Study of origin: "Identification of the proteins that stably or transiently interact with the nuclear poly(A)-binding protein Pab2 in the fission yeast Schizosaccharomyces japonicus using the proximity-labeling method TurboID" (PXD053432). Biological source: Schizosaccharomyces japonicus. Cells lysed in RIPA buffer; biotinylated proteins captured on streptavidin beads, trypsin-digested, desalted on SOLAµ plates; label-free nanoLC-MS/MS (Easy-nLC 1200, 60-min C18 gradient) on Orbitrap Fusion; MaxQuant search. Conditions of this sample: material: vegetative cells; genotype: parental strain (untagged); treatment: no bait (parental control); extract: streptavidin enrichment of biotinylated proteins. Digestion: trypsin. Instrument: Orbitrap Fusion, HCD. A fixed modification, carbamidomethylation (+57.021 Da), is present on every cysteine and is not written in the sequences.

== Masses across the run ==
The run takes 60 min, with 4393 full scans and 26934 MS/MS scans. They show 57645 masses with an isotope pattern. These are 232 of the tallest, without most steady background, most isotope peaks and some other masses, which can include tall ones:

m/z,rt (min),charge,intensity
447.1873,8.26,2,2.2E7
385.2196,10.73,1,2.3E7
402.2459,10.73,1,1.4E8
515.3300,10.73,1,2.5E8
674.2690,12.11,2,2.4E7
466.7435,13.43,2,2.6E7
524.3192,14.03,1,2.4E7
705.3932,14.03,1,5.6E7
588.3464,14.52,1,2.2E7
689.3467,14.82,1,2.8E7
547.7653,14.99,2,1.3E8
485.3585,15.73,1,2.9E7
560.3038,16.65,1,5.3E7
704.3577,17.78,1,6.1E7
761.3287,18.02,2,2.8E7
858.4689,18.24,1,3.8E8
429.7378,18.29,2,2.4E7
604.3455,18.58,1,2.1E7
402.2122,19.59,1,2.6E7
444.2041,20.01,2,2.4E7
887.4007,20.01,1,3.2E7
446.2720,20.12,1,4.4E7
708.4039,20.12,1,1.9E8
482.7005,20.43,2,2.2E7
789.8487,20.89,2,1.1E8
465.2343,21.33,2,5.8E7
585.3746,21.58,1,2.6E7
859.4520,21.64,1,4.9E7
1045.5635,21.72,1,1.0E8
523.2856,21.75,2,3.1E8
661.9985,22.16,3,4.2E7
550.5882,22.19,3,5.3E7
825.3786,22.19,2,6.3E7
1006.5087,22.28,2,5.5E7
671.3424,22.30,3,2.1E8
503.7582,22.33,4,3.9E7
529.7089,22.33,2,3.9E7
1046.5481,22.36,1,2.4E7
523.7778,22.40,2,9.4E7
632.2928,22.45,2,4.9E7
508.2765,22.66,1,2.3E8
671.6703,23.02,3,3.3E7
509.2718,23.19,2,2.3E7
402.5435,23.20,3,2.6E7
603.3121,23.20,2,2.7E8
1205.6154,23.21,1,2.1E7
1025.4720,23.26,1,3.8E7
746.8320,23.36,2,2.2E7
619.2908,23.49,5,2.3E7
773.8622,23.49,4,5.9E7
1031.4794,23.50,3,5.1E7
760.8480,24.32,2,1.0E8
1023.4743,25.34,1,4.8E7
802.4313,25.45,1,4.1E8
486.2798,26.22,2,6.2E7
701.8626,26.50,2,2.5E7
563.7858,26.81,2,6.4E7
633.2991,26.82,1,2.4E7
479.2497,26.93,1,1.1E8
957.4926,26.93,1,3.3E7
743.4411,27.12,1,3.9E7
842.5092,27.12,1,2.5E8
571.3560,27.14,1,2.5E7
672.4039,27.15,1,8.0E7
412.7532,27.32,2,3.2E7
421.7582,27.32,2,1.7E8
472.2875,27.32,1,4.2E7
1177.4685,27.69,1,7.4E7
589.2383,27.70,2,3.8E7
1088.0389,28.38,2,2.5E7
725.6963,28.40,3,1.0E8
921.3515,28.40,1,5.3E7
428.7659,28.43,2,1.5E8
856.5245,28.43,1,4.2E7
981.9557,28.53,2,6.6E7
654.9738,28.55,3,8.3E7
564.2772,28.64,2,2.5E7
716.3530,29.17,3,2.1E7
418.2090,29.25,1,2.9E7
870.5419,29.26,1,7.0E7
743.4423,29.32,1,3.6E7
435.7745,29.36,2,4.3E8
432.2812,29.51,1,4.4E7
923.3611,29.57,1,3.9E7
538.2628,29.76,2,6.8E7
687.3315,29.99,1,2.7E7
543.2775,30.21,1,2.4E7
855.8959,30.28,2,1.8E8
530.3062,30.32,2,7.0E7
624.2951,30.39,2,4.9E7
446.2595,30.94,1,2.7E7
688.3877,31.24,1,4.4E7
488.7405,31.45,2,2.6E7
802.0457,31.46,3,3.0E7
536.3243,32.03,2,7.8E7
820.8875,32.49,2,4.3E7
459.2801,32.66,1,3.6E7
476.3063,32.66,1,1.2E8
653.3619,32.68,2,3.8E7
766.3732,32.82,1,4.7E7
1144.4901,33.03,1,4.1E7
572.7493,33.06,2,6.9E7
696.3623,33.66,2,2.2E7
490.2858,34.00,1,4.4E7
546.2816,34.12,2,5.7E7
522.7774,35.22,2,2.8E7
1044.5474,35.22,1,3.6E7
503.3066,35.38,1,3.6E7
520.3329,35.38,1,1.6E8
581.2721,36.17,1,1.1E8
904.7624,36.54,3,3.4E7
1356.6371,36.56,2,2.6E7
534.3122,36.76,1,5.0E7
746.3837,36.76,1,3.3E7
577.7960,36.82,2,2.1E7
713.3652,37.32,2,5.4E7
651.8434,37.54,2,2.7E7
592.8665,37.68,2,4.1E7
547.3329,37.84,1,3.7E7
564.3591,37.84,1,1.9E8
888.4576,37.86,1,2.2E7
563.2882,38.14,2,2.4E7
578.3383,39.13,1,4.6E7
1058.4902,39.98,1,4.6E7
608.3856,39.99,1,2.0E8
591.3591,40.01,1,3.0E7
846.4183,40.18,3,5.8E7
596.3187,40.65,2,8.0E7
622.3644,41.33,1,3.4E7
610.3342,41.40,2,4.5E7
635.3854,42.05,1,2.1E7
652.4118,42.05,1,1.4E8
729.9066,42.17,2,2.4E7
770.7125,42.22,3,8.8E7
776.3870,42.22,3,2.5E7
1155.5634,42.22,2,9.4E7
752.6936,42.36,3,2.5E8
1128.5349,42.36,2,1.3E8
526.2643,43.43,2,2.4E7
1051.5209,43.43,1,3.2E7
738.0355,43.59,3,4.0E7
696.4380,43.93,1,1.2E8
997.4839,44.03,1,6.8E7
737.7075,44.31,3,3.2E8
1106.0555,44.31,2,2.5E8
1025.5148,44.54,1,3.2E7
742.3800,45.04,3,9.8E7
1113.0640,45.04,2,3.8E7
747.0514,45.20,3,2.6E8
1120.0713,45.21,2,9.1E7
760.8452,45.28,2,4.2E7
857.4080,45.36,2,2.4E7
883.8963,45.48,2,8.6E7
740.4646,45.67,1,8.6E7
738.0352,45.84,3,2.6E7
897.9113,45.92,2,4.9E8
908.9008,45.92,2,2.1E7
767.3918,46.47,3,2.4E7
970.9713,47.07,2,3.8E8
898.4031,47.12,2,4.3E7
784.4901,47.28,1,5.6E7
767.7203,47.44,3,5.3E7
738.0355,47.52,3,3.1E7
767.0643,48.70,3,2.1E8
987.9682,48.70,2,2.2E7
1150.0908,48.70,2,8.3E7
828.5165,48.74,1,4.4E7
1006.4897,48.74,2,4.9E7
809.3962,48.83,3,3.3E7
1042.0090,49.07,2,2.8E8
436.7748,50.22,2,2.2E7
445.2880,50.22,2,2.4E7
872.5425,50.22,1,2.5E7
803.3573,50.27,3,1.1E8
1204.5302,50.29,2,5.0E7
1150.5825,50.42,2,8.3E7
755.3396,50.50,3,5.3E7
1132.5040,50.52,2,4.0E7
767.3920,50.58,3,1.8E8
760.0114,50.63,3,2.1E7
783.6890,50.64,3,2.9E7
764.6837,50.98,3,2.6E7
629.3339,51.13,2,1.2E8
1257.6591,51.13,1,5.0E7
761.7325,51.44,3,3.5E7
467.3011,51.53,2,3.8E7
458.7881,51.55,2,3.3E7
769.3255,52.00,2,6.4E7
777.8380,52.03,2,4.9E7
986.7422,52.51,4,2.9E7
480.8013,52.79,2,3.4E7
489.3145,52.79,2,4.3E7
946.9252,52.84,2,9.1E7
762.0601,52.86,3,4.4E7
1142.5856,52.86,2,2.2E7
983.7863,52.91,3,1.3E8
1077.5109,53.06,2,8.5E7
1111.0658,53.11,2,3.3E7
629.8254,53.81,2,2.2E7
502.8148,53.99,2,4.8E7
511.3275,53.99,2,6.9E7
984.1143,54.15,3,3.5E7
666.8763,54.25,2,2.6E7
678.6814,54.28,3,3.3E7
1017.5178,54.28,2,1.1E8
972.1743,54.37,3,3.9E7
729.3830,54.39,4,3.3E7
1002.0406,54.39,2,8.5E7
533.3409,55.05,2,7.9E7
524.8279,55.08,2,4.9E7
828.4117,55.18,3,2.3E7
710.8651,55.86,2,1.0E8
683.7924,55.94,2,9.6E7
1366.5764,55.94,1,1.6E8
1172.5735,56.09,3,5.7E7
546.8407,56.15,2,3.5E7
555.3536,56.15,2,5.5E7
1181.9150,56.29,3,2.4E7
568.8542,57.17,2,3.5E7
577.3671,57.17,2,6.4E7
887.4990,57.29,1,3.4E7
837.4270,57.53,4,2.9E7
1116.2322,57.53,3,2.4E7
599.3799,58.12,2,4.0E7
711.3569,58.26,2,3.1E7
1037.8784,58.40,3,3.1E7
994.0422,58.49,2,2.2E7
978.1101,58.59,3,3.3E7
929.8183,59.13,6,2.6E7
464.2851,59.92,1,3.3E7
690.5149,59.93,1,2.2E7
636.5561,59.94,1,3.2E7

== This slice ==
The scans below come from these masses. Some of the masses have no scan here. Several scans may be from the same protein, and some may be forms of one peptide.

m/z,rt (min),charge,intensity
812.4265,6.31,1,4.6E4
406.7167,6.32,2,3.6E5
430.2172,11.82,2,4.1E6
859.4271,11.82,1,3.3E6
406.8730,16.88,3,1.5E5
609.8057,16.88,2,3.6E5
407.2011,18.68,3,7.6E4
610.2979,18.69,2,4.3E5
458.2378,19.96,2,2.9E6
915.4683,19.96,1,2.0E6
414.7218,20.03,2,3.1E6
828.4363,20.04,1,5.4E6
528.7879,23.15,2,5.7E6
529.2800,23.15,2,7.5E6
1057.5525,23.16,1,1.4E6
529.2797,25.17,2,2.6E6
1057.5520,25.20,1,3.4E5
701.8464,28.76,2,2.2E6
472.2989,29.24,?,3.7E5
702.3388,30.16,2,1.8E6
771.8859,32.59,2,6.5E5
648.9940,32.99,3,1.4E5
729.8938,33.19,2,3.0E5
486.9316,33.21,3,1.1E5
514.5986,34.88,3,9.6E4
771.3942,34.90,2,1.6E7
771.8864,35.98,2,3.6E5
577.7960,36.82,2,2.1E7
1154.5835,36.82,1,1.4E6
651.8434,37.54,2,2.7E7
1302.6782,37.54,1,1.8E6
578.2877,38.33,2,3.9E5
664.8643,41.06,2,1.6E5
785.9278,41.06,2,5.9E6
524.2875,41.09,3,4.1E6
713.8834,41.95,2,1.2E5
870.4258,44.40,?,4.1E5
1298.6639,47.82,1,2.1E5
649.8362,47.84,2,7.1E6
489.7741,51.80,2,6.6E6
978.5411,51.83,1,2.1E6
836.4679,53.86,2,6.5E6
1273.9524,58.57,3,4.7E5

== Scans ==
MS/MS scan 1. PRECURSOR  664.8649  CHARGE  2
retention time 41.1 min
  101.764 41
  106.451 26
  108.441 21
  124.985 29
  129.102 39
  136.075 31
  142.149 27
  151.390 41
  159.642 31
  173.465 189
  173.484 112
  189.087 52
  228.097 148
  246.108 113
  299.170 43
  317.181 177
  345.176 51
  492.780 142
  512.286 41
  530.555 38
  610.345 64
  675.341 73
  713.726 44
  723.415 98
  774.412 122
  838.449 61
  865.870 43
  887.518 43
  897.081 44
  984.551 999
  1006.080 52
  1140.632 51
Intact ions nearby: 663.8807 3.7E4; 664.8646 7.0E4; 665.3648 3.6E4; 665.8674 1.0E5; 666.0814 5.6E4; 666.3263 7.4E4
Putative IDs: {"STGVPIVYHLDK": 0.99}
Protein: Phosphoglycerate mutase (gpm1, B6JZG9)
Interpreted peaks: 129.10 y1-H2O | 136.08 Imm-Y | 189.09 b2 | 228.10 b3-H2O | 246.11 b3 | 317.18 a4 | 345.18 b4 | 492.78 y8++ | 512.29 y4 | 675.34 y5 | 723.42 internal-PIVYHL | 774.41 y6 | 984.55 y8 | 1140.63 y10

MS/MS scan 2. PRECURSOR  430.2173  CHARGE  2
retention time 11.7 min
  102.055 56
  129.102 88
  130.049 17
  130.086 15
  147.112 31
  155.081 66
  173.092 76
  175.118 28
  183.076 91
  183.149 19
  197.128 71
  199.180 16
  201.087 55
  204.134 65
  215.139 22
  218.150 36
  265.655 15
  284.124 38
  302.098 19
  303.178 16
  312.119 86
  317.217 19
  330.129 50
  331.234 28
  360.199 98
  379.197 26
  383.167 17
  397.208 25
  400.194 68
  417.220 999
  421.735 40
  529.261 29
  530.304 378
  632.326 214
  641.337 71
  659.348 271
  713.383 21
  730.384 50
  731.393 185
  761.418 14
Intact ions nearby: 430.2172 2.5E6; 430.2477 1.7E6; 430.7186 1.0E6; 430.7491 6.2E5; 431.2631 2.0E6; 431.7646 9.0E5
Putative IDs: {"EAEIGGQR": 0.99}
Protein: Phosphoglycerate mutase (gpm1, B6JZG9)
Interpreted peaks: 102.06 a1 | 173.09 a2 | 175.12 y1 | 183.08 b2-H2O | 201.09 b2 | 265.66 y5++ | 303.18 y2 | 312.12 b3-H2O | 330.13 b3 | 360.20 y3 | 400.19 y4-NH3 | 417.22 y4 | 530.30 y5 | 641.34 y6-H2O | 659.35 y6 | 730.38 y7

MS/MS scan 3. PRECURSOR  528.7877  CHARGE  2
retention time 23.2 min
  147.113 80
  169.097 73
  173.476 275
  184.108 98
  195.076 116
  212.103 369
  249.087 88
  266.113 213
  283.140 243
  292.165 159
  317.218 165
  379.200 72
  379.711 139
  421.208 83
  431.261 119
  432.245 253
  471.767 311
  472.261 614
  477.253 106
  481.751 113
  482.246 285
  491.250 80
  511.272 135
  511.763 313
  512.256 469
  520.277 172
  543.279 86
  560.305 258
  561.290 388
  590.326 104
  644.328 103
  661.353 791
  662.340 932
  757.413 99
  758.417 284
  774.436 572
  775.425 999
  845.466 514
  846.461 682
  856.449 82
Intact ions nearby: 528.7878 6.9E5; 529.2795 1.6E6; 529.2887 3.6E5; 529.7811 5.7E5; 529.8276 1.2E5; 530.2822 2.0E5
Putative IDs: {"NPALTENGIK": 0.99}
Protein: Phosphoglycerate mutase (gpm1, B6JZG9)
Interpreted peaks: 147.11 y1 | 184.11 a2 | 195.08 b2-NH3 | 212.10 b2 | 266.11 b3-NH3 | 283.14 b3 | 317.22 y3 | 379.20 b4-NH3 | 431.26 y4 | 471.77 y9++ | 520.28 p-NH3++ | 543.28 y5-NH3 | 560.31 y5 | 644.33 y6-NH3 | 661.35 y6 | 757.41 y7-NH3 | 774.44 y7 | 845.47 y8

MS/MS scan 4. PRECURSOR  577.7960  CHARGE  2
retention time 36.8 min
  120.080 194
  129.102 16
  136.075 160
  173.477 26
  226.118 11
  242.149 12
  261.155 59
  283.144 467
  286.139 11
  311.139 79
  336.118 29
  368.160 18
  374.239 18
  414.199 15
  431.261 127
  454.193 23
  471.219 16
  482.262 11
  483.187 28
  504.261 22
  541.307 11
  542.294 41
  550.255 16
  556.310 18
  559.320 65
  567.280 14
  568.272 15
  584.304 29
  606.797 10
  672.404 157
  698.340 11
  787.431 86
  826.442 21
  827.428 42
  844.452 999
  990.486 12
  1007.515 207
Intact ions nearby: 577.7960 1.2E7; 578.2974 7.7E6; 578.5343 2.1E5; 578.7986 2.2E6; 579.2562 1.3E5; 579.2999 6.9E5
Putative IDs: {"FYGDLQGLNK": 0.99}
Protein: Phosphoglycerate mutase (gpm1, B6JZG9)
Interpreted peaks: 120.08 Imm-F | 129.10 y1-H2O | 136.08 Imm-Y | 242.15 internal-LQ | 261.16 y2 | 283.14 a2 | 286.14 internal-GDL | 311.14 b2 | 336.12 internal-YGD | 368.16 b3 | 374.24 y3 | 414.20 internal-GDLQ | 431.26 y4 | 483.19 b4 | 504.26 y9++ | 542.29 y5-NH3 | 559.32 y5 | 672.40 y6 | 787.43 y7 | 826.44 y8-H2O | 827.43 y8-NH3 | 844.45 y8 | 1007.52 y9

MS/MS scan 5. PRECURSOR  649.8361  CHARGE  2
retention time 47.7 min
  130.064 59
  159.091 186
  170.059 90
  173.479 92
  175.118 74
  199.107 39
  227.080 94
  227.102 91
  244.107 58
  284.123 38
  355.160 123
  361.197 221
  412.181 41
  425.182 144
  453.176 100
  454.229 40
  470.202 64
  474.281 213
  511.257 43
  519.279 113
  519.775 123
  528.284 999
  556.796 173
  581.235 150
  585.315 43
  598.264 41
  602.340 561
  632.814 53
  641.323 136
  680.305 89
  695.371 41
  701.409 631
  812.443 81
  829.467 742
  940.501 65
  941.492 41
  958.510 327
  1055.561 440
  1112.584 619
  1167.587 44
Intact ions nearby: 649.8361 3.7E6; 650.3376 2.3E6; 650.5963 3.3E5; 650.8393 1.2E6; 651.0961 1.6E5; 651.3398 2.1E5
Putative IDs: {"WGPEQVQIWR": 0.99}
Protein: Phosphoglycerate mutase (gpm1, B6JZG9)
Interpreted peaks: 159.09 Imm-W | 175.12 y1 | 199.11 internal-PE-CO | 227.10 internal-PE | 244.11 b2 | 284.12 internal-GPE | 355.16 internal-PEQ | 361.20 y2 | 412.18 internal-GPEQ | 454.23 internal-PEQV | 470.20 b4 | 474.28 y3 | 519.28 y8-H2O++ | 519.78 y8-NH3++ | 528.28 y8++ | 556.80 y9++ | 581.24 b5-NH3 | 585.32 y4-NH3 | 598.26 b5 | 602.34 y4 | 641.32 p-NH3++ | 680.31 b6-NH3 | 695.37 internal-PEQVQI | 701.41 y5 | 812.44 y6-NH3 | 829.47 y6 | 940.50 y7-H2O | 958.51 y7 | 1055.56 y8 | 1112.58 y9

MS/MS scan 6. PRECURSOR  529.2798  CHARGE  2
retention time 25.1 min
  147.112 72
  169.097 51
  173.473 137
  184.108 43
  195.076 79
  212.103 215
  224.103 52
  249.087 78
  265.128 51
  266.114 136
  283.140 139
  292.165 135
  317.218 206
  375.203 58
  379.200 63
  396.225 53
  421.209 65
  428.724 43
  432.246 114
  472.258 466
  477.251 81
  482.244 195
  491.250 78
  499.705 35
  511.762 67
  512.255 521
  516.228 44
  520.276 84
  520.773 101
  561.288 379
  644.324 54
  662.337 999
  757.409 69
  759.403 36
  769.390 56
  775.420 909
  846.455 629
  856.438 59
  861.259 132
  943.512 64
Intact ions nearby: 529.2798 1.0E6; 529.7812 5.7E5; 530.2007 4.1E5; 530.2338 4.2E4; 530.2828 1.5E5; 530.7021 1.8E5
Compared with scan 3, this peptide measures about 0.98 Da heavier. Shared peaks include that scan's b2, b3, y1 and y3. Shifted by that mass: that scan's y4 to 432.25, y5 to 561.29, y6 to 662.34, y7 to 775.42, y8 to 846.46.
Putative IDs: {"NPALTEN[Deamidated]GIK": 0.99}
Protein: Phosphoglycerate mutase (gpm1, B6JZG9)
Interpreted peaks: 147.11 y1 | 169.10 internal-PA | 184.11 a2 | 195.08 b2-NH3 | 212.10 b2 | 265.13 b3-H2O | 266.11 b3-NH3 | 283.14 b3 | 317.22 y3 | 379.20 b4-NH3 | 396.23 b4 | 432.25 y4 | 472.26 y9++ | 520.28 p-H2O++ | 520.77 p-NH3++ | 561.29 y5 | 644.32 y6-H2O | 662.34 y6 | 757.41 y7-H2O | 775.42 y7 | 846.46 y8 | 943.51 y9

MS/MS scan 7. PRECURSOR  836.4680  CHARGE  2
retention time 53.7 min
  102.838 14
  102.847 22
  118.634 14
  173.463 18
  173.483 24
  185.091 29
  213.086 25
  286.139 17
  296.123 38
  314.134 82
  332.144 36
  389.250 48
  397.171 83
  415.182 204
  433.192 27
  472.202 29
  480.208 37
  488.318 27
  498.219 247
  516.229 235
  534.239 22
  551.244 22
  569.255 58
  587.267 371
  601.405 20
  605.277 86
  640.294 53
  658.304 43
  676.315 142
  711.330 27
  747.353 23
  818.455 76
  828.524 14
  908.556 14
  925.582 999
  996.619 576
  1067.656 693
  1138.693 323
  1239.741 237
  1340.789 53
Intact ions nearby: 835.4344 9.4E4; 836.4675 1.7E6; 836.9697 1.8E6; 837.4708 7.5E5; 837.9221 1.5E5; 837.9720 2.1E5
Putative IDs: {"[Acetyl]-STTTTAAAPNLLVLTR": 0.99}
Protein: Phosphoglycerate mutase (gpm1, B6JZG9)
Interpreted peaks: 213.09 b2-H2O | 314.13 b3-H2O | 332.14 b3 | 389.25 y3 | 415.18 b4-H2O | 433.19 b4 | 488.32 y4 | 516.23 b5-H2O | 534.24 b5 | 587.27 b6-H2O | 601.41 y5 | 605.28 b6 | 658.30 b7-H2O | 676.32 b7 | 747.35 b8 | 828.52 y7 | 908.56 y8-NH3 | 925.58 y8 | 996.62 y9 | 1067.66 y10 | 1138.69 y11 | 1239.74 y12 | 1340.79 y13

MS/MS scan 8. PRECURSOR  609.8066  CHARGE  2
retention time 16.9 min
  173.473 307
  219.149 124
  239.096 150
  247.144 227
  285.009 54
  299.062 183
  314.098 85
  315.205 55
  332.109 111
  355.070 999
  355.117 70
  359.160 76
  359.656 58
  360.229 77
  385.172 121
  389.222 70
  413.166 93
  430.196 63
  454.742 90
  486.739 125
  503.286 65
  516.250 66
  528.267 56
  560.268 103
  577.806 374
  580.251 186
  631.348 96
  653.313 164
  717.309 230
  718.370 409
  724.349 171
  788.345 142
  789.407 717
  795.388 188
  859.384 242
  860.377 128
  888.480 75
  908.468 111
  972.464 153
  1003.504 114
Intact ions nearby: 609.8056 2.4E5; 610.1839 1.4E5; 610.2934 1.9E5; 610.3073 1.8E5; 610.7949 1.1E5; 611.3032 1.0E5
Putative IDs: {"VFIAAHGNSM[Oxidation]R": 0.99}
Protein: Phosphoglycerate mutase (gpm1, B6JZG9)
Interpreted peaks: 219.15 a2 | 247.14 b2 | 359.16 y6++ | 360.23 b3 | 430.20 y8++ | 486.74 y9++ | 516.25 y5-CH4SO | 560.27 y10++ | 577.81 p-CH4SO++ | 580.25 y5 | 653.31 y6-CH4SO | 717.31 y6 | 724.35 y7-CH4SO | 788.35 y7 | 795.39 y8-CH4SO | 859.38 y8 | 908.47 y9-CH4SO | 972.46 y9

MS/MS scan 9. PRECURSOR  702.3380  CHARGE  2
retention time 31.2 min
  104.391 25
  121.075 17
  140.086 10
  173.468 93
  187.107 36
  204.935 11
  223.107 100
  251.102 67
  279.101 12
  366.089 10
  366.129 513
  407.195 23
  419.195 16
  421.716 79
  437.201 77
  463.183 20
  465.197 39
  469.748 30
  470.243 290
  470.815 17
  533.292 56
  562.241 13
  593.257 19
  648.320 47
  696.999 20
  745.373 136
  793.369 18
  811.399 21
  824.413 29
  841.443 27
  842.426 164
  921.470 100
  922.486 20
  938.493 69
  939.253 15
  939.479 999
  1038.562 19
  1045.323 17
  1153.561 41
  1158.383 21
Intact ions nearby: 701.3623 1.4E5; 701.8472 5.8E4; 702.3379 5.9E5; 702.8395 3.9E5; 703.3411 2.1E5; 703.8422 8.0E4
Putative IDs: {"SYDVPPPN[Deamidated]GESLK": 0.99}
Protein: Phosphoglycerate mutase (gpm1, B6JZG9)
Interpreted peaks: 223.11 a2 | 251.10 b2 | 366.13 b3 | 407.20 internal-PPPN[Deamidated] | 421.72 y8++ | 437.20 a4 | 465.20 b4 | 470.24 y9++ | 533.29 y5 | 593.26 internal-PPPN[Deamidated]GE | 648.32 y6 | 745.37 y7 | 824.41 y8-H2O | 842.43 y8 | 921.47 y9-H2O | 939.48 y9 | 1153.56 y11

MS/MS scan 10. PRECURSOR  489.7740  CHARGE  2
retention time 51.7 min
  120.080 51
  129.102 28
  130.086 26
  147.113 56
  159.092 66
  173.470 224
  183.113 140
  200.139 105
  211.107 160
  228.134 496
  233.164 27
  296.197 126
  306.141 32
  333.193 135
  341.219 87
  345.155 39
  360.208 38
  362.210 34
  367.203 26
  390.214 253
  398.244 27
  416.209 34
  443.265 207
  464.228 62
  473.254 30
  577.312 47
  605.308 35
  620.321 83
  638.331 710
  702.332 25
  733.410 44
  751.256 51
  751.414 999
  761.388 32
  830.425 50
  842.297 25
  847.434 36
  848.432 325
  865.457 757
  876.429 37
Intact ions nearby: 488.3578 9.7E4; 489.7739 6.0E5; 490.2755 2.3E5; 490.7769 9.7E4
Putative IDs: {"LNLFTGWK": 0.99}
Protein: Phosphoglycerate mutase (gpm1, B6JZG9)
Interpreted peaks: 120.08 Imm-F | 129.10 y1-H2O | 130.09 y1-NH3 | 147.11 y1 | 159.09 Imm-W | 200.14 a2 | 211.11 b2-NH3 | 228.13 b2 | 333.19 y2 | 341.22 b3 | 345.16 internal-TGW | 362.21 internal-LFT | 367.20 y6-H2O++ | 390.21 y3 | 473.25 y4-H2O | 620.32 y5-H2O | 638.33 y5 | 733.41 y6-H2O | 751.41 y6 | 848.43 y7-NH3 | 865.46 y7

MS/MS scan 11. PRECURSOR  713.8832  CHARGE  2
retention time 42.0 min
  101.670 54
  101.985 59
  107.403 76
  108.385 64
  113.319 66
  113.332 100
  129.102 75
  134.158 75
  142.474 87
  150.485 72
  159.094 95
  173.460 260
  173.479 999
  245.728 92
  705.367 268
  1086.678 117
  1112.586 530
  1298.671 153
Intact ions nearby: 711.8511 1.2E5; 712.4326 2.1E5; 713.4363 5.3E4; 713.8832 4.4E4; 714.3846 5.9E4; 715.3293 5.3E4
Putative IDs: {"KWGPEQVQIWR": 0.60, "none of these": 0.40}
Protein: Phosphoglycerate mutase (gpm1, B6JZG9), if the peptide is right
Interpreted peaks: 159.09 Imm-W | 705.37 p-NH3++ | 1112.59 y9 | 1298.67 y10

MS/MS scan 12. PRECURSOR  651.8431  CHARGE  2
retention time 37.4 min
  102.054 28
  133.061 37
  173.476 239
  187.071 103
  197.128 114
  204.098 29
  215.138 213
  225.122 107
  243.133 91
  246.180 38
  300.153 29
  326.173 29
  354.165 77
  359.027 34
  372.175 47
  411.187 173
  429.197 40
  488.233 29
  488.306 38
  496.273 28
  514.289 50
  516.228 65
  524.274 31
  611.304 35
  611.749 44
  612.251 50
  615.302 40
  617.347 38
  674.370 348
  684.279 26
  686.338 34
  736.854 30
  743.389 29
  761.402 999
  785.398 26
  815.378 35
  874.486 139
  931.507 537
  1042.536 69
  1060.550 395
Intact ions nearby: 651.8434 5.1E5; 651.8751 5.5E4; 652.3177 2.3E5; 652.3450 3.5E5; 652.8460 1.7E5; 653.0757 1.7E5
Putative IDs: {"ELEGLSGEEIVK": 0.99}
Protein: Phosphoglycerate mutase (gpm1, B6JZG9)
Interpreted peaks: 102.05 a1 | 187.07 internal-EG | 215.14 a2 | 225.12 b2-H2O | 243.13 b2 | 246.18 y2 | 300.15 internal-LEG | 354.17 b3-H2O | 372.18 b3 | 411.19 b4-H2O | 429.20 b4 | 488.31 y4 | 524.27 b5-H2O | 611.30 b6-H2O | 617.35 y5 | 674.37 y6 | 686.34 b7 | 743.39 y7-H2O | 761.40 y7 | 815.38 b8 | 874.49 y8 | 931.51 y9 | 1042.54 y10-H2O | 1060.55 y10

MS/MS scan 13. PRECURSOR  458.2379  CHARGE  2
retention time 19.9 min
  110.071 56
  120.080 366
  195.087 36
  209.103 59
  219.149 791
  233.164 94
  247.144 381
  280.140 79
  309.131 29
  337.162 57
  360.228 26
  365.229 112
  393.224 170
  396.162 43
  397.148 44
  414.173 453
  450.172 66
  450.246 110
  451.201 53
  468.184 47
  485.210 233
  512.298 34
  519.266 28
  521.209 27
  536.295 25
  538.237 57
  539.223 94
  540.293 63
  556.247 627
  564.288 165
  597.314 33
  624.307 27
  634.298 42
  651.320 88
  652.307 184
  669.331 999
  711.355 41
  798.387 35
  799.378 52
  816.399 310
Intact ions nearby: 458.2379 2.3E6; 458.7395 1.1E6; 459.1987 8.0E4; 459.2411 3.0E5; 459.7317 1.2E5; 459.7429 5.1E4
Relative to scan 8, the neutral mass is about 303.14 Da lighter. Recurring here: that scan's b2 and b3. Shifted by that mass: that scan's y6 to 414.17 (y4 here), y7 to 485.21 (y5 here), y8 to 556.25 (y6 here), y9 to 669.33 (y7 here).
Putative IDs: {"VFIAAHGNS": 0.99}
Protein: Phosphoglycerate mutase (gpm1, B6JZG9)
Interpreted peaks: 110.07 Imm-H | 120.08 Imm-F | 195.09 internal-HG | 209.10 internal-AH | 219.15 a2 | 247.14 b2 | 280.14 internal-AAH | 309.13 internal-HGN | 337.16 internal-AAHG | 360.23 b3 | 393.22 internal-IAAH | 396.16 y4-H2O | 397.15 y4-NH3 | 414.17 y4 | 468.18 y5-NH3 | 485.21 y5 | 538.24 y6-H2O | 539.22 y6-NH3 | 556.25 y6 | 651.32 y7-H2O | 652.31 y7-NH3 | 669.33 y7 | 798.39 y8-H2O | 799.38 y8-NH3 | 816.40 y8

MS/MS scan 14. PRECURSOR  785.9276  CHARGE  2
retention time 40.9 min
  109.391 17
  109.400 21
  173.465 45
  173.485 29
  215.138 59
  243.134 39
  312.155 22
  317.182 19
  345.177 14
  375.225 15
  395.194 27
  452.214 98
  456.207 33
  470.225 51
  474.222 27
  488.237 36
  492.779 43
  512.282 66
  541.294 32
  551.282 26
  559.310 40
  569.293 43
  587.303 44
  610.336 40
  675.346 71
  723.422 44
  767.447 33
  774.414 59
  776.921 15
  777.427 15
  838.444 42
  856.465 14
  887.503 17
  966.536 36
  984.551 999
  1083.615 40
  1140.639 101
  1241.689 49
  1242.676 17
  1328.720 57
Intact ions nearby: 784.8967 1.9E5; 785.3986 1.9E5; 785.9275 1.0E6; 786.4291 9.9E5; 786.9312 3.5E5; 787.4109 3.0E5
Against scan 1, this peptide measures about 242.13 Da heavier. The two peak together, so the shorter may have broken off the longer in the ion source. Shared peaks include that scan's y4, y5, y6, y8, y8++ and y10. Shifted by that mass: scan 1's b3 to 488.24 (b5 here), b4 to 587.30 (b6 here).
Putative IDs: {"ELSTGVPIVYHLDK": 0.99}
Protein: Phosphoglycerate mutase (gpm1, B6JZG9)
Interpreted peaks: 215.14 a2 | 243.13 b2 | 312.16 b3-H2O | 345.18 internal-STGV | 375.23 y3 | 470.23 b5-H2O | 488.24 b5 | 492.78 y8++ | 512.28 y4 | 559.31 a6 | 569.29 b6-H2O | 587.30 b6 | 610.34 internal-PIVYH | 675.35 y5 | 723.42 internal-PIVYHL | 774.41 y6 | 776.92 p-H2O++ | 777.43 p-H2O++ M+1 | 887.50 y7 | 966.54 y8-H2O | 984.55 y8 | 1083.62 y9 | 1140.64 y10 | 1241.69 y11 | 1328.72 y12

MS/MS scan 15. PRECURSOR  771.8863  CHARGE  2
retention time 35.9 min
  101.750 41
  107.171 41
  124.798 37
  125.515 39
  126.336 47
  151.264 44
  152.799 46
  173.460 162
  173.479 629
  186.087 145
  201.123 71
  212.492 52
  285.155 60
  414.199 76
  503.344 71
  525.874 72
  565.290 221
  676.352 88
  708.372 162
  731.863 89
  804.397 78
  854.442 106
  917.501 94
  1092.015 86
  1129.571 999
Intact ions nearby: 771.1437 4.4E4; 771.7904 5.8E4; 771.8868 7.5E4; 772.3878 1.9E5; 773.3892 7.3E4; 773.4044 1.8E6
Putative IDs: {"EVGQPDLQTIAN[Deamidated]EK": 0.65, "none of these": 0.35}
Protein: Phosphoglycerate mutase (gpm1, B6JZG9), if the peptide is right
Interpreted peaks: 186.09 internal-GQ | 201.12 a2 | 285.16 internal-VGQ | 414.20 b4 | 565.29 y10++ | 676.35 y6 | 804.40 y7 | 917.50 y8 | 1129.57 y10

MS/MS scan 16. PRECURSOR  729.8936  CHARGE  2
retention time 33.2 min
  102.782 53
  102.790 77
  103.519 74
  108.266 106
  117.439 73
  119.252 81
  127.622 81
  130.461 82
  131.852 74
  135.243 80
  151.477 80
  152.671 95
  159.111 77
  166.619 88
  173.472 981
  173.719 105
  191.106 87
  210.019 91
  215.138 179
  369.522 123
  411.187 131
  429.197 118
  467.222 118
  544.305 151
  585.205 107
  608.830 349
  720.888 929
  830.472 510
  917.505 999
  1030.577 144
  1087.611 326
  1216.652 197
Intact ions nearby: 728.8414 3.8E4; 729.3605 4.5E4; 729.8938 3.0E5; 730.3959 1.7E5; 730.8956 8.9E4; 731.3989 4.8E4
Against scan 12, the neutral mass is about 156.10 Da heavier. Recurring here: scan 12's b4. Moved by the same mass: that scan's y6 to 830.47 (y7 here), y7 to 917.51 (y8 here), y9 to 1087.61 (y10 here), y10 to 1216.65 (y11 here).
Putative IDs: {"ELEGLSGEEIVKR": 0.90}
Protein: Phosphoglycerate mutase (gpm1, B6JZG9)
Interpreted peaks: 215.14 a2 | 411.19 b4-H2O | 429.20 b4 | 544.31 y10++ | 608.83 y11++ | 720.89 p-H2O++ | 830.47 y7 | 917.51 y8 | 1087.61 y10 | 1216.65 y11

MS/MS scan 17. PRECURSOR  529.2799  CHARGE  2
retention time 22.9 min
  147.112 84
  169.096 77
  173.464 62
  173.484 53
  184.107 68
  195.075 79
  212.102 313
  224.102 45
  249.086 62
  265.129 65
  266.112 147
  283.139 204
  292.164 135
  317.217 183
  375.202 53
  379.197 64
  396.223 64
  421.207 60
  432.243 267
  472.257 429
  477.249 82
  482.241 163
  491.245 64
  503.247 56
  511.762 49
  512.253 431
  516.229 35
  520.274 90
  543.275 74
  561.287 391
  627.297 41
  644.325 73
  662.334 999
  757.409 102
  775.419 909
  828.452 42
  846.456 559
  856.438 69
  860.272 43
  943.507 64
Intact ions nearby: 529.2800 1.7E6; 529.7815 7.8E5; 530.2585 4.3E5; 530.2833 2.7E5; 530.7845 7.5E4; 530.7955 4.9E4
Same precursor as scan 6, but 2 min earlier. Recurring here: that scan's y3, y4, y5, y6, y7, y8, y9 and y9++.
Putative IDs: {"NPALTEN[Deamidated]GIK": 0.99}
Protein: Phosphoglycerate mutase (gpm1, B6JZG9)
Interpreted peaks: 147.11 y1 | 169.10 internal-PA | 184.11 a2 | 195.08 b2-NH3 | 212.10 b2 | 265.13 b3-H2O | 266.11 b3-NH3 | 283.14 b3 | 317.22 y3 | 379.20 b4-NH3 | 396.22 b4 | 432.24 y4 | 472.26 y9++ | 520.27 p-H2O++ | 543.28 y5-H2O | 561.29 y5 | 627.30 internal-PALTEN[Deamidated] | 644.33 y6-H2O | 662.33 y6 | 757.41 y7-H2O | 775.42 y7 | 828.45 y8-H2O | 846.46 y8 | 943.51 y9

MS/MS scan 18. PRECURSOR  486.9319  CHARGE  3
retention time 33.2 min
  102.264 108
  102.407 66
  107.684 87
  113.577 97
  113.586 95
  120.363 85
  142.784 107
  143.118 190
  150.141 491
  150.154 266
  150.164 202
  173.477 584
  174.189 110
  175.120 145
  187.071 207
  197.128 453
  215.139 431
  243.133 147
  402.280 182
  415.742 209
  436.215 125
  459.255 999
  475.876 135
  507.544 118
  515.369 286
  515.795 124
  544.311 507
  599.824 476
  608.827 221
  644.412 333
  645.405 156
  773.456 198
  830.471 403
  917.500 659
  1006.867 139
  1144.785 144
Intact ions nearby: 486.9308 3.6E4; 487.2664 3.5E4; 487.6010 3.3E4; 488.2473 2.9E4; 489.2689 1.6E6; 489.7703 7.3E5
The same neutral mass as scan 16, in a different charge state and at about the same time. The peaks in common include that scan's y7, y8, y10++ and y11++.
Putative IDs: {"ELEGLSGEEIVKR": 0.99}
Protein: Phosphoglycerate mutase (gpm1, B6JZG9)
Interpreted peaks: 175.12 y1 | 187.07 internal-EG | 215.14 a2 | 243.13 b2 | 402.28 y3 | 415.74 y7++ | 459.26 y8++ | 515.37 y4 | 515.80 y9++ | 544.31 y10++ | 599.82 y11-H2O++ | 608.83 y11++ | 644.41 y5 | 773.46 y6 | 830.47 y7 | 917.50 y8

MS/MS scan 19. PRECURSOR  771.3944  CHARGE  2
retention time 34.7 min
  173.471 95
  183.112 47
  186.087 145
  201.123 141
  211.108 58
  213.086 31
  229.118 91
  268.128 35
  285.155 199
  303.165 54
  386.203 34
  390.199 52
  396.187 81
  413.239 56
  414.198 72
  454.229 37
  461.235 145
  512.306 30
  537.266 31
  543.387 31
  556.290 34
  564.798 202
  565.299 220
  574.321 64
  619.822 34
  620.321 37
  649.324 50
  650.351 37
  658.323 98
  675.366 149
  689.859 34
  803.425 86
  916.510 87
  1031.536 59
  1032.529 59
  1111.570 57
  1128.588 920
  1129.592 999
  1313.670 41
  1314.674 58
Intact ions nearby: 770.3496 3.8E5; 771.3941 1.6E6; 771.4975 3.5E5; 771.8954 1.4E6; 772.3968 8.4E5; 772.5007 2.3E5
Putative IDs: {"EVGQPDLQTIANEK": 0.99}
Protein: Phosphoglycerate mutase (gpm1, B6JZG9)
Interpreted peaks: 186.09 internal-GQ | 201.12 a2 | 211.11 b2-H2O | 213.09 internal-PD | 229.12 b2 | 268.13 b3-H2O | 285.16 internal-VGQ | 386.20 a4 | 390.20 y3 | 396.19 b4-H2O | 414.20 b4 | 454.23 internal-QPDL | 461.24 y4 | 556.29 y10-NH3++ | 564.80 y10++ | 565.30 y10++ M+1 | 574.32 y5 | 619.82 y11-H2O++ | 620.32 y11-H2O++ M+1 | 675.37 y6 | 803.43 y7 | 916.51 y8 | 1031.54 y9 | 1111.57 y10-NH3 | 1128.59 y10 | 1129.59 y10 M+1 | 1313.67 y12 | 1314.67 y12 M+1

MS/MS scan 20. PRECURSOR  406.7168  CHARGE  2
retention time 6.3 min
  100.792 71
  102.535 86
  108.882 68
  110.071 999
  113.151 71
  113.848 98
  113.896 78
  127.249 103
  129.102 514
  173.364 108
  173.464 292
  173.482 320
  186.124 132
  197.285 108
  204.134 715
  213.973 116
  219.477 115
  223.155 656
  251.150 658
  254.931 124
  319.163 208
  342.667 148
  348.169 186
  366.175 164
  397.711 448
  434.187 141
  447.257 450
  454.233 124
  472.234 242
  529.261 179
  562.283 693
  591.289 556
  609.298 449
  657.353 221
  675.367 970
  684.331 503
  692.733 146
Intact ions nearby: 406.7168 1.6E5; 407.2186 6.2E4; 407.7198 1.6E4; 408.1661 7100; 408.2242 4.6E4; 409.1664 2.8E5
Putative IDs: {"HLDKDGK": 0.99}
Protein: Phosphoglycerate mutase (gpm1, B6JZG9)
Interpreted peaks: 110.07 Imm-H | 129.10 y1-H2O | 186.12 y2-H2O | 204.13 y2 | 223.16 a2 | 251.15 b2 | 319.16 y3 | 348.17 b3-H2O | 366.18 b3 | 397.71 p-H2O++ | 447.26 y4 | 562.28 y5 | 591.29 b5-H2O | 609.30 b5 | 657.35 y6-H2O | 675.37 y6

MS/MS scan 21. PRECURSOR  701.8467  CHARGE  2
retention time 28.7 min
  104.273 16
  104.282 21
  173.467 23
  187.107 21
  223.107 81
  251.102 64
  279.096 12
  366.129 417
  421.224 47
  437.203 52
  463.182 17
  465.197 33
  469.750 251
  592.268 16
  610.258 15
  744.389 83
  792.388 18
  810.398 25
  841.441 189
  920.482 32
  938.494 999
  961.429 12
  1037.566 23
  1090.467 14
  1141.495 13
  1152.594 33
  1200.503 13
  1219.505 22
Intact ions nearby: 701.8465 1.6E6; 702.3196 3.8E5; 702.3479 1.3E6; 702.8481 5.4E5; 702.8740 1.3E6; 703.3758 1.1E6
Relative to scan 9, the neutral mass is about 0.98 Da lighter. Recurring here: scan 9's b2, b3 and b4. Moved by the same mass, divided by the ion's charge: that scan's y7 to 744.39, y8 to 841.44, y8++ to 421.22, y9 to 938.49, y9++ to 469.75.
Putative IDs: {"SYDVPPPNGESLK": 0.90}
Protein: Phosphoglycerate mutase (gpm1, B6JZG9)
Interpreted peaks: 223.11 a2 | 251.10 b2 | 279.10 internal-YD | 366.13 b3 | 421.22 y8++ | 437.20 a4 | 465.20 b4 | 469.75 y9++ | 592.27 internal-PPPNGE | 744.39 y7 | 841.44 y8 | 920.48 y9-H2O | 938.49 y9 | 1037.57 y10 | 1152.59 y11

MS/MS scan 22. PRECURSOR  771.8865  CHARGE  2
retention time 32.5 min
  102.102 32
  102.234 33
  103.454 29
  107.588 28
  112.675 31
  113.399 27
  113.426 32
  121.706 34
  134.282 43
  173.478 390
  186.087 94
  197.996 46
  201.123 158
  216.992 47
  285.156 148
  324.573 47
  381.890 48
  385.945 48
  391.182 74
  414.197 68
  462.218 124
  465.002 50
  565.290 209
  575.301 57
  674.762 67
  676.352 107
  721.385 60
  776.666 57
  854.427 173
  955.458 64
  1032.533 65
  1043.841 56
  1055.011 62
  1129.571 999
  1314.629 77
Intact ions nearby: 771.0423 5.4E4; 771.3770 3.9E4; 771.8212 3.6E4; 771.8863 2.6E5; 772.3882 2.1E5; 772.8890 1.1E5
Compared with scan 19, the neutral mass is about 0.98 Da heavier. Recurring here: scan 19's b4. Shifted by that mass: that scan's y3 to 391.18, y4 to 462.22, y5 to 575.30, y6 to 676.35, y9 to 1032.53.
Putative IDs: {"EVGQPDLQTIAN[Deamidated]EK": 0.90}
Protein: Phosphoglycerate mutase (gpm1, B6JZG9)
Interpreted peaks: 186.09 internal-GQ | 201.12 a2 | 285.16 internal-VGQ | 391.18 y3 | 414.20 b4 | 462.22 y4 | 565.29 y10++ | 575.30 y5 | 676.35 y6 | 1032.53 y9 | 1129.57 y10

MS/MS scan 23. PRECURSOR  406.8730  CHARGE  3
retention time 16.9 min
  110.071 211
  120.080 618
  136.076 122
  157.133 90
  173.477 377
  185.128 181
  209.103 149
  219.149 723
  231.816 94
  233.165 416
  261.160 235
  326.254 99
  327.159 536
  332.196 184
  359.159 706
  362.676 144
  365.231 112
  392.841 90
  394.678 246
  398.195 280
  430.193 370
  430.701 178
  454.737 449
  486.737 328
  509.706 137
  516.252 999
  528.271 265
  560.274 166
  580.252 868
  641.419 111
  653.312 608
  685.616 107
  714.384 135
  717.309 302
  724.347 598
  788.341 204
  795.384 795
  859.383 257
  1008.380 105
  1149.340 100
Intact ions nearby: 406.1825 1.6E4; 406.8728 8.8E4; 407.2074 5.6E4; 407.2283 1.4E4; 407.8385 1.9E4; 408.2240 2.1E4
Same neutral mass as scan 8, at another charge and at about the same time. The peaks in common include scan 8's y5, y6, y6++, y7, y8, y8++, y9++ and y10++.
Putative IDs: {"VFIAAHGNSM[Oxidation]R": 0.99}
Protein: Phosphoglycerate mutase (gpm1, B6JZG9)
Interpreted peaks: 110.07 Imm-H | 120.08 Imm-F | 219.15 a2 | 327.16 y6-CH4SO++ | 332.20 internal-FIA | 359.16 y6++ | 362.68 y7-CH4SO++ | 394.68 y7++ | 398.20 y8-CH4SO++ | 430.19 y8++ | 454.74 y9-CH4SO++ | 486.74 y9++ | 516.25 y5-CH4SO | 528.27 y10-CH4SO++ | 560.27 y10++ | 580.25 y5 | 653.31 y6-CH4SO | 717.31 y6 | 724.35 y7-CH4SO | 788.34 y7 | 795.38 y8-CH4SO | 859.38 y8

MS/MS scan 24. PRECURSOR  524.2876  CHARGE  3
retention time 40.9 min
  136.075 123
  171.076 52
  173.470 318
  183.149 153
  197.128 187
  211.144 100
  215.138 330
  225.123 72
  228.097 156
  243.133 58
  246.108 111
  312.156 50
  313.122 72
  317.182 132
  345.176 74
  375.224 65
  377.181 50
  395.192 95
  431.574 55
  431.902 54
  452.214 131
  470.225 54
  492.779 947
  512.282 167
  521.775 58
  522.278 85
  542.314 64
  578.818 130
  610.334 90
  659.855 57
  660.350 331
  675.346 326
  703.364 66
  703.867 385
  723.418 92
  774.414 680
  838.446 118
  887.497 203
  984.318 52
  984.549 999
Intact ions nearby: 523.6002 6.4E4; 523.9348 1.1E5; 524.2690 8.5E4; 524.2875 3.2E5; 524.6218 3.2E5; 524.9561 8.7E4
The same neutral mass as scan 14, in a different charge state and at about the same time. The peaks in common include that scan's b2, y3, y4, y5, y6, y7, y8 and y8++.
Putative IDs: {"ELSTGVPIVYHLDK": 0.99}
Protein: Phosphoglycerate mutase (gpm1, B6JZG9)
Interpreted peaks: 136.08 Imm-Y | 183.15 internal-PI-CO | 197.13 internal-VP | 211.14 internal-PI | 215.14 a2 | 225.12 b2-H2O | 228.10 internal-STG-H2O | 243.13 b2 | 246.11 internal-STG | 312.16 b3-H2O | 345.18 internal-STGV | 375.22 y3 | 470.23 b5-H2O | 492.78 y8++ | 512.28 y4 | 542.31 y9++ | 610.33 internal-PIVYH | 675.35 y5 | 703.87 b13-H2O++ | 723.42 internal-PIVYHL | 774.41 y6 | 887.50 y7 | 984.55 y8

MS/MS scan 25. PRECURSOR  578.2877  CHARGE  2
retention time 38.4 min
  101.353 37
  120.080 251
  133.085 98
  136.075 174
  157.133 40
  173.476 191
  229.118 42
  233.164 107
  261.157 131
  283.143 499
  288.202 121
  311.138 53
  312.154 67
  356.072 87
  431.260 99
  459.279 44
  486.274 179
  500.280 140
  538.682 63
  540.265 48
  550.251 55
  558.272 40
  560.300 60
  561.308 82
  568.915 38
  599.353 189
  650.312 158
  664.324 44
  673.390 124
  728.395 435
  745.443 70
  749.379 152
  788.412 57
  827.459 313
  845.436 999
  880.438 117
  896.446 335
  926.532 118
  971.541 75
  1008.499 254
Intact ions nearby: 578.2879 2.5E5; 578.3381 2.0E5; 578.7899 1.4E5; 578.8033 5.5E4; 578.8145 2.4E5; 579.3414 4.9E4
Against scan 4, this peptide measures about 0.98 Da heavier. Shared peaks include that scan's b2, y2 and y4. Shifted by that mass: that scan's y5 to 560.30, y6 to 673.39, y7 to 788.41, y8 to 845.44, y9 to 1008.50.
Putative IDs: {"FYGDLQ[Deamidated]GLNK": 0.98}
Protein: Phosphoglycerate mutase (gpm1, B6JZG9)
Interpreted peaks: 120.08 Imm-F | 136.08 Imm-Y | 229.12 internal-DL | 261.16 y2 | 283.14 a2 | 311.14 b2 | 431.26 y4 | 560.30 y5 | 673.39 y6 | 788.41 y7 | 845.44 y8 | 1008.50 y9

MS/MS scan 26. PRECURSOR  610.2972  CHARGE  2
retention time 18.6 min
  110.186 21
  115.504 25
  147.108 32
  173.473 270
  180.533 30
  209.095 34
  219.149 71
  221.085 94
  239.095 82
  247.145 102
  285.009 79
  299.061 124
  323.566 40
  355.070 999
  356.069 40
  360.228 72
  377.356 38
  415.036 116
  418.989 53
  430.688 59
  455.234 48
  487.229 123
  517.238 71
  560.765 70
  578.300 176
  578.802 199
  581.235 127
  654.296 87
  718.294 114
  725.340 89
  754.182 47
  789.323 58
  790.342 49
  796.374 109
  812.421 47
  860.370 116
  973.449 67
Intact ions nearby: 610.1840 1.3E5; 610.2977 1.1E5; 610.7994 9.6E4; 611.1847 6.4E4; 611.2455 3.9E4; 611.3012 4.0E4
Compared with scan 8, the neutral mass is about 0.98 Da heavier. Recurring here: scan 8's b2 and b3. Shifted by that mass, divided by the ion's charge: scan 8's y5 to 581.24, y6 to 718.29, y7 to 789.32, y8 to 860.37, y8++ to 430.69.
Putative IDs: {"VFIAAHGN[Deamidated]SM[Oxidation]R": 0.90}
Protein: Phosphoglycerate mutase (gpm1, B6JZG9)
Interpreted peaks: 219.15 a2 | 247.15 b2 | 360.23 b3 | 430.69 y8++ | 455.23 y9-CH4SO++ | 487.23 y9++ | 517.24 y5-CH4SO | 560.77 y10++ | 578.30 p-CH4SO++ | 578.80 p-CH4SO++ M+1 | 581.24 y5 | 654.30 y6-CH4SO | 718.29 y6 | 789.32 y7 | 796.37 y8-CH4SO | 860.37 y8 | 973.45 y9

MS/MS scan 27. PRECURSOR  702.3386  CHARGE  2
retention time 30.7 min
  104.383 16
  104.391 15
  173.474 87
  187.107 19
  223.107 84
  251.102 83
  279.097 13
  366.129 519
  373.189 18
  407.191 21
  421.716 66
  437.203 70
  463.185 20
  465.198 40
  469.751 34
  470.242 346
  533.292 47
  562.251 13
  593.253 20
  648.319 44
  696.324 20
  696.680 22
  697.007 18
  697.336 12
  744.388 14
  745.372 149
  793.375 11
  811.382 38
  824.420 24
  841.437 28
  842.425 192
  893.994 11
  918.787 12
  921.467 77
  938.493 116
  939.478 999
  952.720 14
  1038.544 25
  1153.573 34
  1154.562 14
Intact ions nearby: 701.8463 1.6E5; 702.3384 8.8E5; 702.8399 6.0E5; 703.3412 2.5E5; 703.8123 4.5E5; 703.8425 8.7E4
The same precursor as scan 9. The peaks in common include scan 9's y5, y6, y7, y8, y8++, y9, y9++ and y11.
Putative IDs: {"SYDVPPPN[Deamidated]GESLK": 0.99}
Protein: Phosphoglycerate mutase (gpm1, B6JZG9)
Interpreted peaks: 223.11 a2 | 251.10 b2 | 279.10 internal-YD | 366.13 b3 | 373.19 y7++ | 407.19 internal-PPPN[Deamidated] | 421.72 y8++ | 437.20 a4 | 465.20 b4 | 470.24 y9++ | 533.29 y5 | 562.25 b5 | 593.25 internal-PPPN[Deamidated]GE | 648.32 y6 | 745.37 y7 | 824.42 y8-H2O | 842.43 y8 | 921.47 y9-H2O | 939.48 y9 | 1038.54 y10 | 1153.57 y11

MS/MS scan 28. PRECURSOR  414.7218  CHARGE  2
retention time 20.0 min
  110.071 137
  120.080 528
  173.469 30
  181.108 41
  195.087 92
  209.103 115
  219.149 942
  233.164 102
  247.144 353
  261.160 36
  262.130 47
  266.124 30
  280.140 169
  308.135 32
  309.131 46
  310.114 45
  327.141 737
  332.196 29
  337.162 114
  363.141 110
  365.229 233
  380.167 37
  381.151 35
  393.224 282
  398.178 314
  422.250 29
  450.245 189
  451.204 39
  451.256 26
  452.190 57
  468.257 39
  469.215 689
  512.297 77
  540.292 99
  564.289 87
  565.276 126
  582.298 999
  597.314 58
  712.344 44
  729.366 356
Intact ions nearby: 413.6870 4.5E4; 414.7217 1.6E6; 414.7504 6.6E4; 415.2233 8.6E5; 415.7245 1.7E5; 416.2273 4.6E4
Against scan 13, this peptide measures about 87.03 Da lighter. The peaks in common include that scan's b2. Moved by the same mass: scan 13's y4 to 327.14 (y3 here), y5 to 398.18 (y4 here), y6 to 469.22 (y5 here), y7 to 582.30 (y6 here), y8 to 729.37 (y7 here).
Putative IDs: {"VFIAAHGN": 0.99}
Protein: Phosphoglycerate mutase (gpm1, B6JZG9)
Interpreted peaks: 110.07 Imm-H | 120.08 Imm-F | 181.11 internal-AH-CO | 195.09 internal-HG | 209.10 internal-AH | 219.15 a2 | 233.16 internal-FI-CO | 247.14 b2 | 261.16 internal-FI | 266.12 internal-AHG | 280.14 internal-AAH | 309.13 y3-H2O | 310.11 y3-NH3 | 327.14 y3 | 332.20 internal-FIA | 337.16 internal-AAHG | 380.17 y4-H2O | 381.15 y4-NH3 | 393.22 internal-IAAH | 398.18 y4 | 452.19 y5-NH3 | 469.22 y5 | 565.28 y6-NH3 | 582.30 y6 | 712.34 y7-NH3 | 729.37 y7

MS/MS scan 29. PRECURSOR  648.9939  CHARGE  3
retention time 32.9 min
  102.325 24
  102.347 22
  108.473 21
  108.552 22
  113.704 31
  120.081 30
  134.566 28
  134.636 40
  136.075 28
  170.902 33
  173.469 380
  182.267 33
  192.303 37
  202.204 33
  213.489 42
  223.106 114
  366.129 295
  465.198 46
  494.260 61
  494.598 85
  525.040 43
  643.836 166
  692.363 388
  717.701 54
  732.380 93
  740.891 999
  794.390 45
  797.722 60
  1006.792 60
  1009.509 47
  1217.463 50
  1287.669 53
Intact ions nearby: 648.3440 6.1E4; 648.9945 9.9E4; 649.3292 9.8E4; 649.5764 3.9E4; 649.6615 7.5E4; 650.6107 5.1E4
Against scan 21, this peptide measures about 542.28 Da heavier. Recurring here: scan 21's b3 and b4. Moved by the same mass, divided by the ion's charge: that scan's y8++ to 692.36 (y13++ here), y9++ to 740.89 (y14++ here).
Putative IDs: {"SYDVPPPNGESLKDTVAR": 0.60, "none of these": 0.40}
Protein: Phosphoglycerate mutase (gpm1, B6JZG9), if the peptide is right
Interpreted peaks: 136.08 Imm-Y | 223.11 a2 | 366.13 b3 | 465.20 b4 | 643.84 y12++ | 692.36 y13++ | 732.38 y14-NH3++ | 740.89 y14++

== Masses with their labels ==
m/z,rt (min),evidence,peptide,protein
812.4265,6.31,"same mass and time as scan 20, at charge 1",HLDKDGK,gpm1
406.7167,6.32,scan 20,HLDKDGK,gpm1
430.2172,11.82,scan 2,EAEIGGQR,gpm1
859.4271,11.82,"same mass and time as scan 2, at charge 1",EAEIGGQR,gpm1
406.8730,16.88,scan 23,VFIAAHGNSM[Oxidation]R,gpm1
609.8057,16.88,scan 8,VFIAAHGNSM[Oxidation]R,gpm1
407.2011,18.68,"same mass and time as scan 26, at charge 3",VFIAAHGN[Deamidated]SM[Oxidation]R,gpm1
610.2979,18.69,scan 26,VFIAAHGN[Deamidated]SM[Oxidation]R,gpm1
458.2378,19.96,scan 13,VFIAAHGNS,gpm1
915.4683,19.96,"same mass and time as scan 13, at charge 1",VFIAAHGNS,gpm1
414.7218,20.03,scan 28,VFIAAHGN,gpm1
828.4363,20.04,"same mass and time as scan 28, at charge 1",VFIAAHGN,gpm1
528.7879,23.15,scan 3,NPALTENGIK,gpm1
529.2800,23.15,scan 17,NPALTEN[Deamidated]GIK,gpm1
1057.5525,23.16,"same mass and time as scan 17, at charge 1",NPALTEN[Deamidated]GIK,gpm1
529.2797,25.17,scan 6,NPALTEN[Deamidated]GIK,gpm1
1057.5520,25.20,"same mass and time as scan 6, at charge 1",NPALTEN[Deamidated]GIK,gpm1
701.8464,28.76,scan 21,SYDVPPPNGESLK,gpm1
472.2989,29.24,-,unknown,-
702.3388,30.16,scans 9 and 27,SYDVPPPN[Deamidated]GESLK,gpm1
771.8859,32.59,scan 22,EVGQPDLQTIAN[Deamidated]EK,gpm1
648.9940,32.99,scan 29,SYDVPPPNGESLKDTVAR (uncertain),"gpm1, if the peptide is right"
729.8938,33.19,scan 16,ELEGLSGEEIVKR,gpm1
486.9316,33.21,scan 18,ELEGLSGEEIVKR,gpm1
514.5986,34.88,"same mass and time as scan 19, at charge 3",EVGQPDLQTIANEK,gpm1
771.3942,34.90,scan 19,EVGQPDLQTIANEK,gpm1
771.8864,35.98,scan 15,EVGQPDLQTIAN[Deamidated]EK (uncertain),"gpm1, if the peptide is right"
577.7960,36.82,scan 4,FYGDLQGLNK,gpm1
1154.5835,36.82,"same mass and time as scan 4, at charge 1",FYGDLQGLNK,gpm1
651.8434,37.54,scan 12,ELEGLSGEEIVK,gpm1
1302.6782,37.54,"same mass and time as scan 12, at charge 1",ELEGLSGEEIVK,gpm1
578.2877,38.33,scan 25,FYGDLQ[Deamidated]GLNK,gpm1
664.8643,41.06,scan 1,STGVPIVYHLDK,gpm1
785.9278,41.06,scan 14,ELSTGVPIVYHLDK,gpm1
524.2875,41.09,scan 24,ELSTGVPIVYHLDK,gpm1
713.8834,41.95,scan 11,KWGPEQVQIWR (uncertain),"gpm1, if the peptide is right"
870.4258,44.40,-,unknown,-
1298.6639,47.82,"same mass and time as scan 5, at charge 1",WGPEQVQIWR,gpm1
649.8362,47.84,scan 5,WGPEQVQIWR,gpm1
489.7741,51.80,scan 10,LNLFTGWK,gpm1
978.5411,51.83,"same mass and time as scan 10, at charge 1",LNLFTGWK,gpm1
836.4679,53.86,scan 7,[Acetyl]-STTTTAAAPNLLVLTR,gpm1
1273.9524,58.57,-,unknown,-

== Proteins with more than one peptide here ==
- Scans 1, 2, 3, 4, 5, 6, 7, 8, 9, 10, 12, 13, 14, 16, 17, 18, 19, 20, 21, 22, 23, 24, 25, 26, 27 and 28: 16 peptides of Phosphoglycerate mutase (gpm1, B6JZG9). These scans cover residues 2-17, 26-51, 80-93, 98-107, 114-123, 125-137, 161-171 and 176-205 of its 214 residues. Scans 11, 15 and 29 may belong here too.